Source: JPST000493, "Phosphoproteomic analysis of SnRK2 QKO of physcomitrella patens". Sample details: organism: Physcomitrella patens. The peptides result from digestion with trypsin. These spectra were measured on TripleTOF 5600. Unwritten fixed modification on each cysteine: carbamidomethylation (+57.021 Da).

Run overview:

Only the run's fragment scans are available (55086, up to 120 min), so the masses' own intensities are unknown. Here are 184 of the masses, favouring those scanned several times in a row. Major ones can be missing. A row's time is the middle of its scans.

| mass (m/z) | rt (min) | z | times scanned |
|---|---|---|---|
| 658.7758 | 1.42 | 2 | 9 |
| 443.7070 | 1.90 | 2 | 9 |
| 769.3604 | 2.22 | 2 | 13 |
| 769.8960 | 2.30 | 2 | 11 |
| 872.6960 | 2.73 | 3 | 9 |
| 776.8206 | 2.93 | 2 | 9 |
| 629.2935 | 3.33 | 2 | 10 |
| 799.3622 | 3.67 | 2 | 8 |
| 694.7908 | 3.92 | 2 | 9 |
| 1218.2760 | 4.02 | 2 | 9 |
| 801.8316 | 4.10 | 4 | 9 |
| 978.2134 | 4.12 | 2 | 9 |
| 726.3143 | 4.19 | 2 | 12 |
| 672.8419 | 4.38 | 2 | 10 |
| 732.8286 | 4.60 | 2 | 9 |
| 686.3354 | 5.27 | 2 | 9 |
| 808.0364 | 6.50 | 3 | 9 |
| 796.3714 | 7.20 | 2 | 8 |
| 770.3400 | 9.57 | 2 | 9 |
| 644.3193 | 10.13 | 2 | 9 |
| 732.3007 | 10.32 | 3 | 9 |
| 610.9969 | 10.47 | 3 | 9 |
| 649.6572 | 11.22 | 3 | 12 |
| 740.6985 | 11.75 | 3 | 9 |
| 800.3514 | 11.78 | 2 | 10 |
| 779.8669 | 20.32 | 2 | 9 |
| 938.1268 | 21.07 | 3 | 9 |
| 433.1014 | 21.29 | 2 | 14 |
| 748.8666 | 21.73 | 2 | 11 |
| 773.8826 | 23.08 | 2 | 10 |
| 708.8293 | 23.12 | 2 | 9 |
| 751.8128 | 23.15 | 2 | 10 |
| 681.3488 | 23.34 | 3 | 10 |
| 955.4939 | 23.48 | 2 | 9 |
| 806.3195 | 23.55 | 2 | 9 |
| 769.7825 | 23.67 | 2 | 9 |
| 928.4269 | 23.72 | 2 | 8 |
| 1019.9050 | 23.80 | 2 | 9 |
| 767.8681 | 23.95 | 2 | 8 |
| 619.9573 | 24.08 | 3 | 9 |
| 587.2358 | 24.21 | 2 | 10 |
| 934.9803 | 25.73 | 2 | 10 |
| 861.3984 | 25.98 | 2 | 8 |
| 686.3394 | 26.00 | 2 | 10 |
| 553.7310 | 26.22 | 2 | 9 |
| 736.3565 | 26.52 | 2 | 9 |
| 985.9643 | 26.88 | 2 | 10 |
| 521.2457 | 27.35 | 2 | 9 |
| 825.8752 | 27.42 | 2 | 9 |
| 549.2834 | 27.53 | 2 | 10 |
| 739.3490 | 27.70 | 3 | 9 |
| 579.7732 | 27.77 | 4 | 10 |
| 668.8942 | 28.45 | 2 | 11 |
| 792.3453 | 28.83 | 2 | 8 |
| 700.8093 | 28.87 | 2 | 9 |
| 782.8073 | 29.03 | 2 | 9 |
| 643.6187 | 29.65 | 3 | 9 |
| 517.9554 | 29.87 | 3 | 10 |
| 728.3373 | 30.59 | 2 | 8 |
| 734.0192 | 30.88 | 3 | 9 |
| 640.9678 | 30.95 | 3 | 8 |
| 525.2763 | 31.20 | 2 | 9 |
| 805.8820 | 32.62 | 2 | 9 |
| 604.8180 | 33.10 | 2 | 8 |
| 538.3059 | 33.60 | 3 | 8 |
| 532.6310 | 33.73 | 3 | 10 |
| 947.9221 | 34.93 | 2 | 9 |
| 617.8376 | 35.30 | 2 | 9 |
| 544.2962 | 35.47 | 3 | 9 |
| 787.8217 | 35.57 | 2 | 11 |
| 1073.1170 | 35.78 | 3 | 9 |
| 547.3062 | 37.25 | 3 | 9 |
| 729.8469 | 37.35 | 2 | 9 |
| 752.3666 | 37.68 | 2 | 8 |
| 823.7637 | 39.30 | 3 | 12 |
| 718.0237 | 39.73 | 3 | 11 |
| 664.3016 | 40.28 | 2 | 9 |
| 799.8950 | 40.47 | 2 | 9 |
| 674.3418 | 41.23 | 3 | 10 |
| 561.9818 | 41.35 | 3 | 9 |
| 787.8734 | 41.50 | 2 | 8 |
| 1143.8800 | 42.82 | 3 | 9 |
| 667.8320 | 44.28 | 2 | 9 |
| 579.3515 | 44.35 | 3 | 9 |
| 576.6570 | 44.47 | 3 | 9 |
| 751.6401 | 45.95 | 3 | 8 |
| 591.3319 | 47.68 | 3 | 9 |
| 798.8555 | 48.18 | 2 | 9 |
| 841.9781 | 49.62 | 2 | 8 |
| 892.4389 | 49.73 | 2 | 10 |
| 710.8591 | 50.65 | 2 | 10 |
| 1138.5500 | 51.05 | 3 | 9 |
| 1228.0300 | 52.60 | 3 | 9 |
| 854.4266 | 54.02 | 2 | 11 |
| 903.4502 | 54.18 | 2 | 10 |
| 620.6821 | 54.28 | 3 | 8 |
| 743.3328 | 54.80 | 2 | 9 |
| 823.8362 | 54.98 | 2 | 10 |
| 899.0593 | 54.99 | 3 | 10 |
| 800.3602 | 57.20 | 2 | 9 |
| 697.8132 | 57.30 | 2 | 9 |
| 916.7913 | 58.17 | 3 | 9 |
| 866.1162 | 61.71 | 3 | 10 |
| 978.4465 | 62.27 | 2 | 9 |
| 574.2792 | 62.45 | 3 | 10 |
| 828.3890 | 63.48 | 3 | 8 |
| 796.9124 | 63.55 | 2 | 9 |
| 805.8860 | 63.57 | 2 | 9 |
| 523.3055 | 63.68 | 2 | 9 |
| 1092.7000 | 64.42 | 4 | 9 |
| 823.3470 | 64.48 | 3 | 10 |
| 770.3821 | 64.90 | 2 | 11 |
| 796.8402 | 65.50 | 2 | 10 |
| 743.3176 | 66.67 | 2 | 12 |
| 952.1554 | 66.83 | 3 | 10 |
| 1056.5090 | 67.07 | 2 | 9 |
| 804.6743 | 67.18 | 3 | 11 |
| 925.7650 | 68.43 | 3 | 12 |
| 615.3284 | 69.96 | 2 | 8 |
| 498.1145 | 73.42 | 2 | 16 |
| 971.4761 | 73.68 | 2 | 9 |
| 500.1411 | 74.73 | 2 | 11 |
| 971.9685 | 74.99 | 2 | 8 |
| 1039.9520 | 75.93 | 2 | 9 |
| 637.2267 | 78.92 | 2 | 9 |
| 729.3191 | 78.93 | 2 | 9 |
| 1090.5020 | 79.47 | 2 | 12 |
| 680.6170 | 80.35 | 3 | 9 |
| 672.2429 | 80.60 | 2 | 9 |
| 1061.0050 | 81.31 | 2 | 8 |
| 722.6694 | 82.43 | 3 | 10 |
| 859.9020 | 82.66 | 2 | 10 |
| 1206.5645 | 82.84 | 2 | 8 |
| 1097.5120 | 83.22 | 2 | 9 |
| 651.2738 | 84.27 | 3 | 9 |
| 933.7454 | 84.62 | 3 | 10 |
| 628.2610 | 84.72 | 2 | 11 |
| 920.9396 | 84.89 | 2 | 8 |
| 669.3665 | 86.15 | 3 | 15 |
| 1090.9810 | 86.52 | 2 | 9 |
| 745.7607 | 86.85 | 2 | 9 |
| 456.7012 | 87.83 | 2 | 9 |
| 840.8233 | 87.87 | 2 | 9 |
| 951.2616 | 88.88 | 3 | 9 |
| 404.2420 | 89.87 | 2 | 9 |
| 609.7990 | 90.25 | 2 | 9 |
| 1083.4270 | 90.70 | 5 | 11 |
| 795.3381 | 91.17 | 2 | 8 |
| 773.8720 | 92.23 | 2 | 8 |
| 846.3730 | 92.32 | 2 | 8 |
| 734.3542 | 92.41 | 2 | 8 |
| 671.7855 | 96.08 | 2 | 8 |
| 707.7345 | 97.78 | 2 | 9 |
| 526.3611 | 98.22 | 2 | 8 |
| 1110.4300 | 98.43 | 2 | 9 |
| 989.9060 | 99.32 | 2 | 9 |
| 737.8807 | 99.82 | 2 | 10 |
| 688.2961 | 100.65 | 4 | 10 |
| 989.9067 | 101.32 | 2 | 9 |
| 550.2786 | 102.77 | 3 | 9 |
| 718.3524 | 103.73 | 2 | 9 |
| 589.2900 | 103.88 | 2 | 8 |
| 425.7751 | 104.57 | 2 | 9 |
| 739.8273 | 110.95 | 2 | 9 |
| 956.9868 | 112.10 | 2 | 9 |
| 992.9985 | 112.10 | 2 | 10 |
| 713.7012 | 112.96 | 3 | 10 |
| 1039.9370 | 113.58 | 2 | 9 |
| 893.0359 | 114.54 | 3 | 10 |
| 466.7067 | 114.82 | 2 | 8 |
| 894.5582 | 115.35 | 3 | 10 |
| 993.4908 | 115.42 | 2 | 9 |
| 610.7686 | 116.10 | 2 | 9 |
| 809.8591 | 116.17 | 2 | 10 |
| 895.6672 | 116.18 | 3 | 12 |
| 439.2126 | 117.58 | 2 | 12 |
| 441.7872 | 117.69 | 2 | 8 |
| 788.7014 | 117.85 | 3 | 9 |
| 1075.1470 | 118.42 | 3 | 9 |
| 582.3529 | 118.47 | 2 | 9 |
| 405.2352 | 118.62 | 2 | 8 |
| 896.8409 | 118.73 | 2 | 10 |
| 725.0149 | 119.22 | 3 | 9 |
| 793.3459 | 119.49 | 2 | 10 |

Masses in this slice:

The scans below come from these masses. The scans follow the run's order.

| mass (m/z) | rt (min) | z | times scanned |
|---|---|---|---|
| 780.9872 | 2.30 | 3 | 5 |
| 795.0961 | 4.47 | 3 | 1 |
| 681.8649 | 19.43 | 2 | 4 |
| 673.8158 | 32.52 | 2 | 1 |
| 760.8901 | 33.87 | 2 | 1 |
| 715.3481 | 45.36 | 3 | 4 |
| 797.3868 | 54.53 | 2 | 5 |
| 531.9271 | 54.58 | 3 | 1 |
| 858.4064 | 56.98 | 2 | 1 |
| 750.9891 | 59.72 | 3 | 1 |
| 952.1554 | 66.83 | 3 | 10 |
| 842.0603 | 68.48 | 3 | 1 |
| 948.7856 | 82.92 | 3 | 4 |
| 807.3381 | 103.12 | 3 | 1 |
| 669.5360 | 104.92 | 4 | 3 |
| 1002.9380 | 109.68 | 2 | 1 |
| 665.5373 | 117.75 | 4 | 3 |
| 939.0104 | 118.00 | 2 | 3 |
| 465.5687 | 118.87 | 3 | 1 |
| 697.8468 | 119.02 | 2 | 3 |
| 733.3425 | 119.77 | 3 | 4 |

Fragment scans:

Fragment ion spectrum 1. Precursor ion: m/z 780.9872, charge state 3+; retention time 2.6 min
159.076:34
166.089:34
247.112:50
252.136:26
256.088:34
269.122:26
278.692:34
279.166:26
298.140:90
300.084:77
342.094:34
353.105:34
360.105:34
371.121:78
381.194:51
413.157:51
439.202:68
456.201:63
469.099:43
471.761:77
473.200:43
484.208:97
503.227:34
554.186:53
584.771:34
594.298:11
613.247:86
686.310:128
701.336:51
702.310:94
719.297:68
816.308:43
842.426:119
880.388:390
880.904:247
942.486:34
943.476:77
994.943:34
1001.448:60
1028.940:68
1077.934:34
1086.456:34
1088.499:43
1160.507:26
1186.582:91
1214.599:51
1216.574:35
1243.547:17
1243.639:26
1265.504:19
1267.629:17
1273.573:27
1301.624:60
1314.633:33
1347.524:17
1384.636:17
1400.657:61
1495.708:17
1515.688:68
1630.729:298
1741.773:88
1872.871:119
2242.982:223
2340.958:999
Labelled peaks: 278.692 y4^2+; 471.761 y7^2+; 1186.582 y9; 1301.624 y10; 1400.657 y11; 1515.688 y12; 1630.729 y13; 880.388 y14^2+; 1872.871 y15; 1077.934 y17^2+; 469.099 b4; 1741.773 y14-18; 1028.940 y17-98^2+; 1086.456 y18-98^2+; 256.088 b3-98; 371.121 b4-98; 484.208 b5-98; 613.247 b6-98; 159.076 a2; 2340.958 p; 342.094 internal-EDD-18; 360.105 internal-EDD
Assignment: ADS[+79.9663]DLEDDVDEDEQERRPK
Assignment confidence: 0.99

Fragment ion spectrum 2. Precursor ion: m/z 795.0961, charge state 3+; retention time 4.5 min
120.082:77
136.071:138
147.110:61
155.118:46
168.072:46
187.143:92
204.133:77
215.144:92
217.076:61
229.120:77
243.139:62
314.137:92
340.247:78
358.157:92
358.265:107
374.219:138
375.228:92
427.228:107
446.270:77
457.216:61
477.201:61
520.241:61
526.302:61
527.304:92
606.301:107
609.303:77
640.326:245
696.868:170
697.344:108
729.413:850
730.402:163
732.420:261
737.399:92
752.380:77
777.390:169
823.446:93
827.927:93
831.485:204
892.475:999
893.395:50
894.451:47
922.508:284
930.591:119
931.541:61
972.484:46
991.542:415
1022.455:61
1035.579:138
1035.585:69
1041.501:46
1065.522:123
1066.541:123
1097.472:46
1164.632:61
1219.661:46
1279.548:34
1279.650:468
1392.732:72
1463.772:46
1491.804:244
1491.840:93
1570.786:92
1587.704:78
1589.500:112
Labelled peaks: 147.110 y1; 204.133 y2; 729.413 y7; 892.475 y8; 991.542 y9; 1219.661 y11; 752.380 b7; 823.446 b8; 922.508 b9; 1035.585 b10; 1164.632 b11; 1279.650 b12; 640.326 b12^2+; 1392.732 b13; 696.868 b13^2+; 1491.804 b14; 827.927 b15^2+; 737.399 b14-18^2+; 187.143 a2; 229.120 internal-DL
Assignment: TLTAVHEAVLEDLVYPSEIVGK
Assignment confidence: 0.99

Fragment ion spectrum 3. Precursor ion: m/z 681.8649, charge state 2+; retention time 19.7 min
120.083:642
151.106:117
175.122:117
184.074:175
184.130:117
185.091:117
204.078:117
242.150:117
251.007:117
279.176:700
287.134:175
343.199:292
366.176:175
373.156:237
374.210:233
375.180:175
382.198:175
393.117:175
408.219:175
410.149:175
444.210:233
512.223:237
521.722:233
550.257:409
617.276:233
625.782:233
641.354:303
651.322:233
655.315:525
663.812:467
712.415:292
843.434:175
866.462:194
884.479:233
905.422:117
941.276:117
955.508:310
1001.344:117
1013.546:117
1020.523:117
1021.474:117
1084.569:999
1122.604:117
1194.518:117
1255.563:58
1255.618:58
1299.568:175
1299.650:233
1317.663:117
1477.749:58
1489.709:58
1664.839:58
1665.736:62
Labelled peaks: 279.176 y2; 408.219 y3; 1020.523 y11; 242.150 b3; 343.199 b4; 641.354 b8; 884.479 b11; 955.508 b12; 1084.569 b13; 866.462 b11-18; 287.134 internal-TGGA; 120.083 immonium F
Assignment: GAITGGAIATAAEFL
Assignment confidence: 0.70
Next best: another sequence or form (prob. 0.30)

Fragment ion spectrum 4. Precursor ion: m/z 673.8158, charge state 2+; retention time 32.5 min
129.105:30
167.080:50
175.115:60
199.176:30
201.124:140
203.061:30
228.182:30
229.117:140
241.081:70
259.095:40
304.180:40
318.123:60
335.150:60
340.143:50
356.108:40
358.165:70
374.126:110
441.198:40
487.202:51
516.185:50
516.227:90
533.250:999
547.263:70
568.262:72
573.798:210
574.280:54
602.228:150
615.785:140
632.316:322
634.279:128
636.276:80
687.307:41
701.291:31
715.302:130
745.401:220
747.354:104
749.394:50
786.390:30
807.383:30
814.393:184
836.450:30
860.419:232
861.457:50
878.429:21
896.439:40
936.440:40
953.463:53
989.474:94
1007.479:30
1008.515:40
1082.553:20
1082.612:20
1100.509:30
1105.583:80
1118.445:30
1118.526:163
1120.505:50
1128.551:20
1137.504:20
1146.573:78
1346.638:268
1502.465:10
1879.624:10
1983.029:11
Labelled peaks: 335.150 y2; 533.250 y4; 632.316 y5; 745.401 y6; 860.419 y7; 989.474 y8; 1118.526 y9; 229.117 b2; 358.165 b3; 487.202 b4; 602.228 b5; 715.302 b6; 814.393 b7; 318.123 y2-17; 516.227 y4-17; 1100.509 y9-18; 201.124 a2; 786.390 a7
Assignment: DIEEDIVPTCR
Assignment confidence: 0.99

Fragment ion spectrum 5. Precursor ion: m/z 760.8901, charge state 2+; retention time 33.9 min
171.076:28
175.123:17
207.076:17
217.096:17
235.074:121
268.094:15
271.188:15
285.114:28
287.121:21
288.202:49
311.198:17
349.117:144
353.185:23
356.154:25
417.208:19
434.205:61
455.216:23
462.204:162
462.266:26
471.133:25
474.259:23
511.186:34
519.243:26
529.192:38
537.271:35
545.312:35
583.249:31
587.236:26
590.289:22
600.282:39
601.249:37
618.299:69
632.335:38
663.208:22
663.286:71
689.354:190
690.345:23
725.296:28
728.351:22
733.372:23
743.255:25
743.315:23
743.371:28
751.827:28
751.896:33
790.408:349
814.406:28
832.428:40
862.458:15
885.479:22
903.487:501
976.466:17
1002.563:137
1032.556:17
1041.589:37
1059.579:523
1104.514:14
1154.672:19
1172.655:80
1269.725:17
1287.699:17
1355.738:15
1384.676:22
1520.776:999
Labelled peaks: 288.202 y2; 474.259 y4; 545.312 y5; 632.335 y6; 689.354 y7; 790.408 y8; 903.487 y9; 1002.563 y10; 1059.579 y11; 1172.655 y12; 235.074 b2; 349.117 b3; 462.204 b4; 618.299 b6; 832.428 b8; 976.466 b10; 1104.514 b12; 885.479 y9-18; 1041.589 y11-18; 1154.672 y12-18; 1355.738 y14-18; 171.076 b2-64; 600.282 b6-18; 814.406 b8-18; 207.076 a2; 434.205 a4; 751.896 p-18^2+; 1520.776 p
Assignment: M[+15.9949]SNIGVLTGSAGEIR
Assignment confidence: 0.99

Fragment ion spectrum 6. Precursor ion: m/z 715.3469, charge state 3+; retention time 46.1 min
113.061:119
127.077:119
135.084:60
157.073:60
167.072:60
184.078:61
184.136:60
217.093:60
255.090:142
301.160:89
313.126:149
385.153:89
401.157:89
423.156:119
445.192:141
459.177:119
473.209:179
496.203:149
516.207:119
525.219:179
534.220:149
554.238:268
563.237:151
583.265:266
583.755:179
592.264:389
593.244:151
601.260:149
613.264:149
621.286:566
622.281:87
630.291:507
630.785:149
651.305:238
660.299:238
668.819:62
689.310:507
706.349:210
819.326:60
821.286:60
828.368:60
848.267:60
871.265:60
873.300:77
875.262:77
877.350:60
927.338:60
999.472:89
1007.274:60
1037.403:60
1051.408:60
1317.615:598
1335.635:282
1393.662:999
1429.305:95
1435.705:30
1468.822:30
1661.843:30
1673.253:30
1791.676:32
Labelled peaks: -
Assignment: unidentified

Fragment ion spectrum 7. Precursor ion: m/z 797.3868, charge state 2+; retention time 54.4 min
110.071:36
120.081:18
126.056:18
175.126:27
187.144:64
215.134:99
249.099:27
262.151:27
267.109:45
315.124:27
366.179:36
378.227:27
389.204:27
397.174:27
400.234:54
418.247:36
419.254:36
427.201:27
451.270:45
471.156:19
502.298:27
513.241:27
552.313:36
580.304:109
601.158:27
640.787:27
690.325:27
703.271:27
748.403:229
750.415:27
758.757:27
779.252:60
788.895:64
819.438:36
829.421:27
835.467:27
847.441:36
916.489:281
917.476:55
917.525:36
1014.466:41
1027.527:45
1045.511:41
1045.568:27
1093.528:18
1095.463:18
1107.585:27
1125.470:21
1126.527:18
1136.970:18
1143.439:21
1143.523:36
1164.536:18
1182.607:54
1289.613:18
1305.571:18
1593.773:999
Labelled peaks: 502.298 y4; 750.415 y6; 1014.466 y8; 1143.523 y9; 640.787 y10^2+; 690.325 y11^2+; 451.270 b4; 580.304 b5; 819.438 y7-98; 916.489 y8-98; 1182.607 y10-98; 1107.585 b10-98; 187.144 a2; 552.313 a5; 748.403 p-98^2+; 1593.773 p; 366.179 internal-VHE; 110.071 immonium H; 120.081 immonium F
Assignment: TIVHEPS[+79.9663]FTLVDR
Assignment confidence: 0.98

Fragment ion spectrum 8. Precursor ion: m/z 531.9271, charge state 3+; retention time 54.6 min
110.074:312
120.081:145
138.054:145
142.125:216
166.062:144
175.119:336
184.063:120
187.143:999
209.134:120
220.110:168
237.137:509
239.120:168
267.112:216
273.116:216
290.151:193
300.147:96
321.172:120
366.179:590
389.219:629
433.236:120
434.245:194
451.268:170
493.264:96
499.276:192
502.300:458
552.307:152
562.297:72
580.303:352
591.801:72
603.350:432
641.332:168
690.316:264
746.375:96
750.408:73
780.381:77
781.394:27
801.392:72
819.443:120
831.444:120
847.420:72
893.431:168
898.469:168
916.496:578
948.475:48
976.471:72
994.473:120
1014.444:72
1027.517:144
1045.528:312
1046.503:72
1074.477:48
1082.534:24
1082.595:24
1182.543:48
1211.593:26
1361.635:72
Same neutral mass as scan 7, in a different charge state and at about the same time. Shared peaks include that scan's b4, b5, y4, y6 and y11^2+.
Labelled peaks: 175.119 y1; 290.151 y2; 389.219 y3; 502.300 y4; 603.350 y5; 750.408 y6; 690.316 y11^2+; 451.268 b4; 580.303 b5; 273.116 y2-17; 819.443 y7-98; 916.496 y8-98; 1045.528 y9-98; 591.801 y10-98^2+; 1361.635 y11-18; 641.332 y11-98^2+; 562.297 b5-18; 746.375 b7-98; 1074.477 b9-18; 187.143 a2; 499.276 p-98^3+; 237.137 internal-VH; 267.112 internal-HE; 366.179 internal-VHE; 120.081 immonium F
Assignment: TIVHEPS[+79.9663]FTLVDR
Assignment confidence: 0.99

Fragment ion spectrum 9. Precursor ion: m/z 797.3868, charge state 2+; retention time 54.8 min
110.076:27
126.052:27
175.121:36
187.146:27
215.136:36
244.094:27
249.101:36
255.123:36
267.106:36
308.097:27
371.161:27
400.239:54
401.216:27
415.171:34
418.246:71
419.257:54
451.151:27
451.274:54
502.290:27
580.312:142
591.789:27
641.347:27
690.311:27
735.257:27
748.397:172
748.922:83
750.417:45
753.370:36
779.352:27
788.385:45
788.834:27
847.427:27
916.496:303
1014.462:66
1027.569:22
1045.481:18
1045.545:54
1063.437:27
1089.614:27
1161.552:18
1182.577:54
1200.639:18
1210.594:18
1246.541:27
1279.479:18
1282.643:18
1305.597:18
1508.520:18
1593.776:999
The same precursor as scan 7 and at about the same time. Recurring here: that scan's b4, b5, y4, y6, y8 and y11^2+.
Labelled peaks: 175.121 y1; 502.290 y4; 750.417 y6; 1014.462 y8; 690.311 y11^2+; 215.136 b2; 451.274 b4; 580.312 b5; 916.496 y8-98; 1045.545 y9-98; 1182.577 y10-98; 591.789 y10-98^2+; 187.146 a2; 748.397 p-98^2+; 788.385 p-18^2+; 1593.776 p
Assignment: TIVHEPS[+79.9663]FTLVDR
Assignment confidence: 0.95

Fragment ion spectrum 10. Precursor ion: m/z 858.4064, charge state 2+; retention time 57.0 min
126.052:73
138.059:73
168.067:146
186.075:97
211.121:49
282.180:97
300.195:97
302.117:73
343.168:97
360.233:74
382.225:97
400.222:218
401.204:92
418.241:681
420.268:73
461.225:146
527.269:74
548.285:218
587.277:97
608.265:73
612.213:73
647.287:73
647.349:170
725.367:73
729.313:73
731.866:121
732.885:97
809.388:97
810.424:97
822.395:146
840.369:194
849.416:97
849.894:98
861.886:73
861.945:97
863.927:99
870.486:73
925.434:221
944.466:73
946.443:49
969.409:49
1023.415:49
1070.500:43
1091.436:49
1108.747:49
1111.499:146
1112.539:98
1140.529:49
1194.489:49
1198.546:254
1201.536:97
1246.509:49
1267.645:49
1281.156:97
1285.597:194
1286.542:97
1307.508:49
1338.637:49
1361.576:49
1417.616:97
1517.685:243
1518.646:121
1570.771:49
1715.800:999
Labelled peaks: 548.285 y5; 647.349 y6; 810.424 y7; 925.434 y8; 1111.499 y9; 1198.546 y10; 1285.597 y11; 1517.685 y13; 300.195 b3; 343.168 y3-17; 282.180 b3-18; 587.277 b6-18; 1338.637 b12-18; 849.416 p-18^2+; 849.894 p-17^2+
Assignment: VVTMSSWDYVSTGQR
Assignment confidence: 0.99

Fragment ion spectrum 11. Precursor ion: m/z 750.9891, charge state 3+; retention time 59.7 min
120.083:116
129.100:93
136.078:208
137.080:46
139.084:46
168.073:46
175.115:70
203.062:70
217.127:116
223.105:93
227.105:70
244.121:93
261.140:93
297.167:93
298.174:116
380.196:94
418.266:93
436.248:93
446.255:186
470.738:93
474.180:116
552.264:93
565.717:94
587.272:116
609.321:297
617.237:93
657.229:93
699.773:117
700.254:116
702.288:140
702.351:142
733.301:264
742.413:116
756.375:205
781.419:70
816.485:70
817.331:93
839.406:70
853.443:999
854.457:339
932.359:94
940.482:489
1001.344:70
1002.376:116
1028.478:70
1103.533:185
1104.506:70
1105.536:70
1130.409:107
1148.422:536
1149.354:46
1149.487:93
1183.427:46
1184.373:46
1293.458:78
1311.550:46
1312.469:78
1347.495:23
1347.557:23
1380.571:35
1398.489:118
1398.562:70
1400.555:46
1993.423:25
Labelled peaks: 446.255 y4; 609.321 y5; 853.443 y7; 940.482 y8; 470.738 y8^2+; 1103.533 y9; 552.264 y9^2+; 474.180 b4; 587.272 b5; 702.288 b6; 817.331 b7; 932.359 b8; 1148.422 b10; 699.773 b12^2+; 129.100 y1-18; 227.105 b2-17; 1130.409 b10-18; 565.717 b10-18^2+; 1293.458 b11-18; 120.083 immonium F; 136.078 immonium Y; 137.080 immonium Y 13C
Assignment: KDDDIDDDSEYSPFYGIEK
Assignment confidence: 0.99

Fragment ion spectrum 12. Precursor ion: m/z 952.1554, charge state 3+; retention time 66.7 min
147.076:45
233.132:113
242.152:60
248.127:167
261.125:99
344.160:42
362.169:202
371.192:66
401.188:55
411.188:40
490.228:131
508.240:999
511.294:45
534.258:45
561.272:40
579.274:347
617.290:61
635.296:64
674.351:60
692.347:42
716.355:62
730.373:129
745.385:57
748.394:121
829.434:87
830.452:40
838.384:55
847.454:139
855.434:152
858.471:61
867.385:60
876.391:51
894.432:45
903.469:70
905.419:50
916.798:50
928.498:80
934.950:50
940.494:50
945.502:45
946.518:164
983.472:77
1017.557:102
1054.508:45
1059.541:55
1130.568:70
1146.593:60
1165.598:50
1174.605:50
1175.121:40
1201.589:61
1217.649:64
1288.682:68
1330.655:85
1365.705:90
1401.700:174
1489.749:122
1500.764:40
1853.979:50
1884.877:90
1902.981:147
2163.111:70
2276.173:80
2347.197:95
Labelled peaks: 147.076 y2; 248.127 y3; 411.188 y4; 508.240 y5; 579.274 y6; 855.434 y8; 983.472 y9; 1365.705 y13; 242.152 b3; 371.192 b4; 534.258 b5; 635.296 b6; 748.394 b7; 847.454 b8; 946.518 b9; 1017.557 b10; 1146.593 b11; 1217.649 b12; 1288.682 b13; 1489.749 b15; 2163.111 b21; 2276.173 b22; 2347.197 b23; 490.228 y5-18; 561.272 y6-18; 674.351 y7-18; 617.290 b6-18; 730.373 b7-18; 829.434 b8-18; 928.498 b9-18; 1853.979 b19-18; 261.125 internal-PY; 344.160 internal-PYT-18; 362.169 internal-PYT
Assignment: GALEYTIVVAEAANSPATLQYLAPYTGA
Assignment confidence: 0.99

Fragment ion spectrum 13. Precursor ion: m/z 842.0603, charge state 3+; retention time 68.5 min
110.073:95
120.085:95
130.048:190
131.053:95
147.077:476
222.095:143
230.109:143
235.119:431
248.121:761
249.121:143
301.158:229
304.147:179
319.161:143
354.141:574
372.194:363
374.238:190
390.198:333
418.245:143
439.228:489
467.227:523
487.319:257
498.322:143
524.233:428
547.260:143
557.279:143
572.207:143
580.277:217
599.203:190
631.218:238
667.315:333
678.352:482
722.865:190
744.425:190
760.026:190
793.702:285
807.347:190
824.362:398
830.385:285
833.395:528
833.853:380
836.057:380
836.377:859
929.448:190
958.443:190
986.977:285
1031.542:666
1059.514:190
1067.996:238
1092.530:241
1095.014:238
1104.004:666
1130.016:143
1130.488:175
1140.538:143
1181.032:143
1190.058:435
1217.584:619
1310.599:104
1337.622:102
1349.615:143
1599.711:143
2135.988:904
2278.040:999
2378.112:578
Labelled peaks: 147.077 y1; 248.121 y2; 319.161 y3; 390.198 y4; 667.315 y7; 235.119 b2; 678.352 b7; 1092.530 b11; 1349.615 b13; 929.448 b19^2+; 1067.996 b22^2+; 2378.112 b25; 130.048 y1-17; 372.194 y4-18; 1130.016 b24-18^2+; 836.057 p-18^3+; 836.377 p-17^3+; 110.073 immonium H
Assignment: HPSLSGVPEGMWAVGGHSAGGYAATQ
Assignment confidence: 0.90

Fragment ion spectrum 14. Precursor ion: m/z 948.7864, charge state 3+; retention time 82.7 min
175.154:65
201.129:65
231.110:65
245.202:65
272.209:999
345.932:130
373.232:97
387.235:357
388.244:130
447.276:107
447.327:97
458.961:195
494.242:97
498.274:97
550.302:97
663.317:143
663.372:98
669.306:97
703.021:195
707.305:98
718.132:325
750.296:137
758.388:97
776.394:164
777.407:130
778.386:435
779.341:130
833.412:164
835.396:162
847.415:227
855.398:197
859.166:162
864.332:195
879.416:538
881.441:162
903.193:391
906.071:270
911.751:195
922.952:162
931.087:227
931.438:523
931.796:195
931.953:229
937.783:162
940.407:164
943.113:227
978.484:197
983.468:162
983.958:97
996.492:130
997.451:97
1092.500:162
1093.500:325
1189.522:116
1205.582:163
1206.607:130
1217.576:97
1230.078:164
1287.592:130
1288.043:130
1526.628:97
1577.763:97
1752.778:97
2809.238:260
Labelled peaks: 778.386 y6; 879.416 y7; 978.484 y8; 1093.500 y9; 1206.607 y10; 1577.763 y13; 776.394 b7; 833.412 b8; 758.388 b7-18; 943.113 p-17^3+
Assignment: SVLM[+15.9949]SEIGYEAAEEILN[+0.9840]VTDLYDPR
Assignment confidence: 0.90

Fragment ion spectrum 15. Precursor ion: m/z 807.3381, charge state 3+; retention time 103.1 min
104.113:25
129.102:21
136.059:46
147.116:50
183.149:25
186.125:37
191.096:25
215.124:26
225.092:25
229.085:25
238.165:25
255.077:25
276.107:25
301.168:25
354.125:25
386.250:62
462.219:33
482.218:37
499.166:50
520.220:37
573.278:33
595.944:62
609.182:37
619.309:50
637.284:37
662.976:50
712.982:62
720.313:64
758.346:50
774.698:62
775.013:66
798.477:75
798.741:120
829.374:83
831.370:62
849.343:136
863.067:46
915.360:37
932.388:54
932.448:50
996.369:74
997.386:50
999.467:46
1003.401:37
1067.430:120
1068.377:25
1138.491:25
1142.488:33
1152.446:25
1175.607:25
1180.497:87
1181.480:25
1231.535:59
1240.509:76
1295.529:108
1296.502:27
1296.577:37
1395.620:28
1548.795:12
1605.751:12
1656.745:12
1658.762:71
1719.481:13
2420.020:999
Labelled peaks: 462.219 y4; 720.313 y6; 849.343 y7; 996.369 y8; 1067.430 y9; 1180.497 y10; 1295.529 y11; 386.250 b3; 1240.509 b10; 915.360 b15^2+; 129.102 y1-18; 932.388 y8-64; 1231.535 y11-64
Assignment: TRKPS[+79.9663]M[+15.9949]DNVDLAM[+15.9949]EEEEGEK
Assignment confidence: 0.80
Next best: T[+79.9663]RKPSM[+15.9949]DNVDLAM[+15.9949]EEEEGEK (prob. 0.10)
Positional isomers that this scan does not fully resolve.

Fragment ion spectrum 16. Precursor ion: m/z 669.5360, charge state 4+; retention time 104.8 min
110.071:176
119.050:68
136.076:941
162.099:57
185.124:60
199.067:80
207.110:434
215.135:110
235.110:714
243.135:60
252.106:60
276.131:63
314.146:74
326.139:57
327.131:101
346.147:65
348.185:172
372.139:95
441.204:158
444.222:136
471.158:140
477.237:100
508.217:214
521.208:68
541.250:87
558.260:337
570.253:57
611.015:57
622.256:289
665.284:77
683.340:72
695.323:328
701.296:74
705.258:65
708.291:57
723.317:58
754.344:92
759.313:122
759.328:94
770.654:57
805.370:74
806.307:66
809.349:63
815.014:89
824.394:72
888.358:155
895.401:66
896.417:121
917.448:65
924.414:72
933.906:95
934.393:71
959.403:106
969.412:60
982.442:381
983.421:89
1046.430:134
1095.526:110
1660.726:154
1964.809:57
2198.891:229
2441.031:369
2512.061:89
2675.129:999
Labelled peaks: 508.217 y4; 622.256 y5; 759.313 y6; 888.358 y7; 959.403 y8; 1046.430 y9; 1660.726 y15; 1964.809 y17; 701.296 y18^3+; 2198.891 y19; 2441.031 y21; 611.015 y21^4+; 2512.061 y22; 235.110 b2; 348.185 b3; 477.237 b4; 723.317 b19^3+; 444.222 y4-64; 695.323 y6-64; 895.401 y8-64; 982.442 y9-64; 1095.526 y10-64; 933.906 y17-98^2+; 207.110 a2; 665.284 p-17^4+; 2675.129 p; 243.135 internal-LE; 110.071 immonium H; 136.076 immonium Y
Assignment: YALEPHHS[+79.9663]PSTSELSAEHNGM[+15.9949]ER
Assignment confidence: 0.85
Next best: YALEPHHSPSTS[+79.9663]ELSAEHNGM[+15.9949]ER (prob. 0.05); YALEPHHSPS[+79.9663]TSELSAEHNGM[+15.9949]ER (prob. 0.05)
Positional isomers that this scan does not fully resolve.

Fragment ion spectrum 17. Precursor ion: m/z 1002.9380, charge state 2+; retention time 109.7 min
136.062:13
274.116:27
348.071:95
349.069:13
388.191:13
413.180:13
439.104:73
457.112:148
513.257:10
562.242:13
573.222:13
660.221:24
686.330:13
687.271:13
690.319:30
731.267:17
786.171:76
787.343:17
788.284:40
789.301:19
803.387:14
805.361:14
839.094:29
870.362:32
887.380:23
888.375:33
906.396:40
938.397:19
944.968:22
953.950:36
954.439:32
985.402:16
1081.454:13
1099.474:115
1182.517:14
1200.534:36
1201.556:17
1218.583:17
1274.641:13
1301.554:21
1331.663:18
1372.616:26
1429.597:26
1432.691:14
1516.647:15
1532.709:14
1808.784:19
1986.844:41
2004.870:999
Labelled peaks: 731.267 y7; 788.284 y8; 1099.474 y11; 1200.534 y12; 1301.554 y13; 1372.616 y14; 1516.647 y16; 805.361 b8; 906.396 b9; 1432.691 b15; 388.191 y4-98; 690.319 y8-98; 803.387 y9-98; 985.402 y10-17; 1081.454 y11-18; 1182.517 y12-18; 1274.641 y14-98; 1331.663 y15-98; 1532.709 y17-98; 687.271 b7-17; 787.343 b8-18; 888.375 b9-18; 953.950 p-98^2+; 2004.870 p
Assignment: LCTNSGATTPTLGASSSS[+79.9663]GR
Assignment confidence: 0.45
Next best: LCTNSGATTPTLGASSS[+79.9663]SGR (prob. 0.40); LCTNSGATTPTLGASS[+79.9663]SSGR (prob. 0.10)
Positional isomers that this scan does not fully resolve.

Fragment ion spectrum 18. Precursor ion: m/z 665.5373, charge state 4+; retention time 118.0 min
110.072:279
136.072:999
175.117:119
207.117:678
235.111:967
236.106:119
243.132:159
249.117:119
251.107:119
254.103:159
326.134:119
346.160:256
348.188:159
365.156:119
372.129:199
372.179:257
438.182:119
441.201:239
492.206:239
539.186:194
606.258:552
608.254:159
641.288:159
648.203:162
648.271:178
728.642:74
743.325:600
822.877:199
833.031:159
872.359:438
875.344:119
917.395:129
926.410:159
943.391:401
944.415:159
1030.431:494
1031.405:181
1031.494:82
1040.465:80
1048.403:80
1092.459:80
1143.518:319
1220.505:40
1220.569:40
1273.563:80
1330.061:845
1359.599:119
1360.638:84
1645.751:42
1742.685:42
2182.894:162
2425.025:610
Compared with scan 16, the neutral mass is about 15.99 Da lighter. Shared peaks include that scan's b2 and b3. Moved by the same mass: scan 16's y5 to 606.258, y6 to 743.325, y7 to 872.359, y8 to 943.391, y9 to 1030.431.
Labelled peaks: 175.117 y1; 606.258 y5; 743.325 y6; 872.359 y7; 943.391 y8; 1030.431 y9; 1143.518 y10; 1359.599 y12; 822.877 y15^2+; 2182.894 y19; 2425.025 y21; 235.111 b2; 348.188 b3; 1330.061 p^2+; 243.132 internal-LE; 372.179 internal-PHH; 110.072 immonium H
Assignment: YALEPHHS[+79.9663]PSTSELSAEHNGMER
Assignment confidence: 0.90
Next best: YALEPHHSPS[+79.9663]TSELSAEHNGMER (prob. 0.05)
Positional isomers that this scan does not fully resolve.

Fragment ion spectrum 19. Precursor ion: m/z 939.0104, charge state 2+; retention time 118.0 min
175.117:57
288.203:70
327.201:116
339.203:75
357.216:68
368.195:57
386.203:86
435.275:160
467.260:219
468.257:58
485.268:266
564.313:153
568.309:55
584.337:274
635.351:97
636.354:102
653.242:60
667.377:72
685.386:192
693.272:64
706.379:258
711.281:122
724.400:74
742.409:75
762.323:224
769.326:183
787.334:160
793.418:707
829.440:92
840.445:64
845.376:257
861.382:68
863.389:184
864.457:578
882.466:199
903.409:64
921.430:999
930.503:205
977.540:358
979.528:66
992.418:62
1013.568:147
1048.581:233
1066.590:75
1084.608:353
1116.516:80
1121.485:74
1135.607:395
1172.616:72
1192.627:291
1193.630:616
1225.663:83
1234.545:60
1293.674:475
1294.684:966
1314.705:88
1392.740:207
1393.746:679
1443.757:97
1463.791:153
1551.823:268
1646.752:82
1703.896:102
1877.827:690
Labelled peaks: 175.117 y1; 288.203 y2; 435.275 y3; 564.313 y4; 635.351 y5; 706.379 y6; 793.418 y7; 864.457 y8; 977.540 y9; 1048.581 y10; 1135.607 y11; 568.309 y11^2+; 1192.627 y12; 1293.674 y13; 1392.740 y14; 1463.791 y15; 327.201 b3; 485.268 b5; 584.337 b6; 685.386 b7; 742.409 b8; 829.440 b9; 1013.568 b11; 1084.608 b12; 467.260 b5-18; 667.377 b7-18; 724.400 b8-18; 882.466 b10-18; 1066.590 b12-18; 930.503 p-17^2+; 386.203 internal-VQSA
Assignment: VVQSAVTGSAIASAAEFLR
Assignment confidence: 0.99

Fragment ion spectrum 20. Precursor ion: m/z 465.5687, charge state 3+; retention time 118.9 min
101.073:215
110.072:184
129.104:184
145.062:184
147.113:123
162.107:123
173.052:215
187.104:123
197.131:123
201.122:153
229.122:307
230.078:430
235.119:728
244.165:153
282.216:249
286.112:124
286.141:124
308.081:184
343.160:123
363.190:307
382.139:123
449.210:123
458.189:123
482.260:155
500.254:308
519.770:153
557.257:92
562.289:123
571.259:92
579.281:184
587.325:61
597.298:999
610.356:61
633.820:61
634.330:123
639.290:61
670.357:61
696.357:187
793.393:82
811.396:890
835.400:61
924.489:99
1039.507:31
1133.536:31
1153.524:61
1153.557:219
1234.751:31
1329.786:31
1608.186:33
Labelled peaks: 147.113 y1; 363.190 y3; 500.254 y4; 597.298 y5; 696.357 y6; 811.396 y7; 924.489 y8; 519.770 y10^2+; 1153.557 y11; 633.820 y12^2+; 129.104 y1-18; 579.281 y5-18; 793.393 y7-18; 482.260 y9-18^2+; 101.073 a2; 197.131 internal-VP; 230.078 internal-DGG; 235.119 internal-PH; 286.141 internal-LDG; 343.160 internal-LDGG; 110.072 immonium H
Assignment: GALDGGLDVPHSEK
Assignment confidence: 0.99

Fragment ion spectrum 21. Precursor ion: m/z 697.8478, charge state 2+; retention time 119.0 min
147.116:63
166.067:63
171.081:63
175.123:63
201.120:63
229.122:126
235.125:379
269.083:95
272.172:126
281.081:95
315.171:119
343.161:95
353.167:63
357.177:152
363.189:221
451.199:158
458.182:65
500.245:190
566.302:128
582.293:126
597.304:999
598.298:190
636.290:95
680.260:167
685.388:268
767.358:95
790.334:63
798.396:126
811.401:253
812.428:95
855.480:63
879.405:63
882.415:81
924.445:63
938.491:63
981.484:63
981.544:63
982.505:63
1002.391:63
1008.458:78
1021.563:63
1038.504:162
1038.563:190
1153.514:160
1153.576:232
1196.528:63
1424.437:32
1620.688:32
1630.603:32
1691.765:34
Same neutral mass as scan 20, in a different charge state and at about the same time. Recurring here: that scan's y3, y4, y5 and y7.
Labelled peaks: 363.189 y3; 500.245 y4; 597.304 y5; 811.401 y7; 981.484 y9; 1038.504 y10; 357.177 b4; 798.396 b9; 566.302 b7-18; 343.161 internal-LDGG
Assignment: GALDGGLDVPHSEK
Assignment confidence: 0.90

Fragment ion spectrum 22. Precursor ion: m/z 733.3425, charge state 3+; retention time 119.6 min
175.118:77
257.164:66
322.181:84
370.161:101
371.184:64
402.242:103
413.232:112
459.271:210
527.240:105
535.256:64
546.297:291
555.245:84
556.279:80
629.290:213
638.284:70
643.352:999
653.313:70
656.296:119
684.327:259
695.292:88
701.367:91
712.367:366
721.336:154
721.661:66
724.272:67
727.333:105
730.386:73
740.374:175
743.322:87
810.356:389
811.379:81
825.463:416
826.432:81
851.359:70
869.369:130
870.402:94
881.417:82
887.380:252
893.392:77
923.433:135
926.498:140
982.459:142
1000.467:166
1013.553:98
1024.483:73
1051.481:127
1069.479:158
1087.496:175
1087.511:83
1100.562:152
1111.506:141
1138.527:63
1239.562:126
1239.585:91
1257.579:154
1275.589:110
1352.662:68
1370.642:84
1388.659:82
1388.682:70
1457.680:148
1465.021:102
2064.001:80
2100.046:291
Labelled peaks: 175.118 y1; 402.242 y3; 459.271 y4; 546.297 y5; 643.352 y6; 322.181 y6^2+; 810.356 y7; 923.433 y8; 1024.483 y9; 1111.506 y10; 555.245 b6; 656.296 b7; 743.322 b8; 887.380 b10; 1000.467 b11; 1087.496 b12; 1275.589 b14; 638.284 b14^2+; 1388.659 b15; 257.164 y2-17; 712.367 y7-98; 825.463 y8-98; 413.232 y8-98^2+; 926.498 y9-98; 1013.553 y10-98; 1100.562 y11-98; 869.369 b10-18; 982.459 b11-18; 1069.479 b12-18; 535.256 b12-18^2+; 1257.579 b14-18; 629.290 b14-18^2+; 1370.642 b15-18; 1457.680 b16-98; 727.333 p-18^3+
Assignment: SSSVGHTSGSLSSTLS[+79.9663]PSGQVR
Assignment confidence: 0.99

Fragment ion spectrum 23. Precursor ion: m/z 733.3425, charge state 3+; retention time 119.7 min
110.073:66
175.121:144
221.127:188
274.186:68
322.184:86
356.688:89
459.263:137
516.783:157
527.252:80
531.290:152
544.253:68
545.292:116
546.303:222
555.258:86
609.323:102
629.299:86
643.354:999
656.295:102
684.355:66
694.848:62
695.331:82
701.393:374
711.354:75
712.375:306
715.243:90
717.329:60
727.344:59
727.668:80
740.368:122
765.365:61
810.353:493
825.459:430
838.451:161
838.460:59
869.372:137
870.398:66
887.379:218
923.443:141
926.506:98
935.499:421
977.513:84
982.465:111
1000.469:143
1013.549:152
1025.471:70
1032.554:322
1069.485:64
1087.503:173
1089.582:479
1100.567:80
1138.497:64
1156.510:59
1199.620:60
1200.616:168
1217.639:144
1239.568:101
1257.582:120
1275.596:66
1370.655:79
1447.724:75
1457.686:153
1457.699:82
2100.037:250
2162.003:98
The same precursor as scan 22 and at about the same time. Shared peaks include that scan's b14, y1, y4, y5, y6, y6^2+, y7 and y8.
Labelled peaks: 175.121 y1; 274.186 y2; 459.263 y4; 546.303 y5; 643.354 y6; 322.184 y6^2+; 810.353 y7; 923.443 y8; 555.258 b6; 656.295 b7; 887.379 b10; 1000.469 b11; 1087.503 b12; 544.253 b12^2+; 1275.596 b14; 694.848 b15^2+; 712.375 y7-98; 356.688 y7-98^2+; 825.459 y8-98; 926.506 y9-98; 1013.549 y10-98; 1100.567 y11-98; 869.372 b10-18; 982.465 b11-18; 1069.485 b12-18; 1156.510 b13-18; 1257.582 b14-18; 629.299 b14-18^2+; 1370.655 b15-18; 1457.686 b16-98; 727.344 p-18^3+; 727.668 p-17^3+; 110.073 immonium H
Assignment: SSSVGHTSGSLSSTLS[+79.9663]PSGQVR
Assignment confidence: 0.99

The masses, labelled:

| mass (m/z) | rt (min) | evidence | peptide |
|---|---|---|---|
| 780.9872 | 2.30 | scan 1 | ADS[+79.9663]DLEDDVDEDEQERRPK |
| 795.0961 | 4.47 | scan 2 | TLTAVHEAVLEDLVYPSEIVGK |
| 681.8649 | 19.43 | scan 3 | GAITGGAIATAAEFL (uncertain) |
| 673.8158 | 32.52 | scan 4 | DIEEDIVPTCR |
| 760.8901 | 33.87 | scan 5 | M[+15.9949]SNIGVLTGSAGEIR |
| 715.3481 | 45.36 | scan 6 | unknown |
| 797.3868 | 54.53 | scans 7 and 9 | TIVHEPS[+79.9663]FTLVDR |
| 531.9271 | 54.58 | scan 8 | TIVHEPS[+79.9663]FTLVDR |
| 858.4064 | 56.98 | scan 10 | VVTMSSWDYVSTGQR |
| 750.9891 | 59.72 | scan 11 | KDDDIDDDSEYSPFYGIEK |
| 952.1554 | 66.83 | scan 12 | GALEYTIVVAEAANSPATLQYLAPYTGA |
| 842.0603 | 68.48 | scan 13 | HPSLSGVPEGMWAVGGHSAGGYAATQ |
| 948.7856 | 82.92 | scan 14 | SVLM[+15.9949]SEIGYEAAEEILN[+0.9840]VTDLYDPR |
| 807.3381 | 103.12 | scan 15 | TRKPS[+79.9663]M[+15.9949]DNVDLAM[+15.9949]EEEEGEK (site uncertain) |
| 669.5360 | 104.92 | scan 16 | YALEPHHS[+79.9663]PSTSELSAEHNGM[+15.9949]ER (site uncertain) |
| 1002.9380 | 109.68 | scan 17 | LCTNSGATTPTLGASSSS[+79.9663]GR (site uncertain) |
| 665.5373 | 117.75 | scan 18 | YALEPHHS[+79.9663]PSTSELSAEHNGMER (site uncertain) |
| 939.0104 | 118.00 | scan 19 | VVQSAVTGSAIASAAEFLR |
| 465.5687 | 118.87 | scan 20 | GALDGGLDVPHSEK |
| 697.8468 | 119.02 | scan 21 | GALDGGLDVPHSEK |
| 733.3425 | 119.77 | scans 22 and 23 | SSSVGHTSGSLSSTLS[+79.9663]PSGQVR |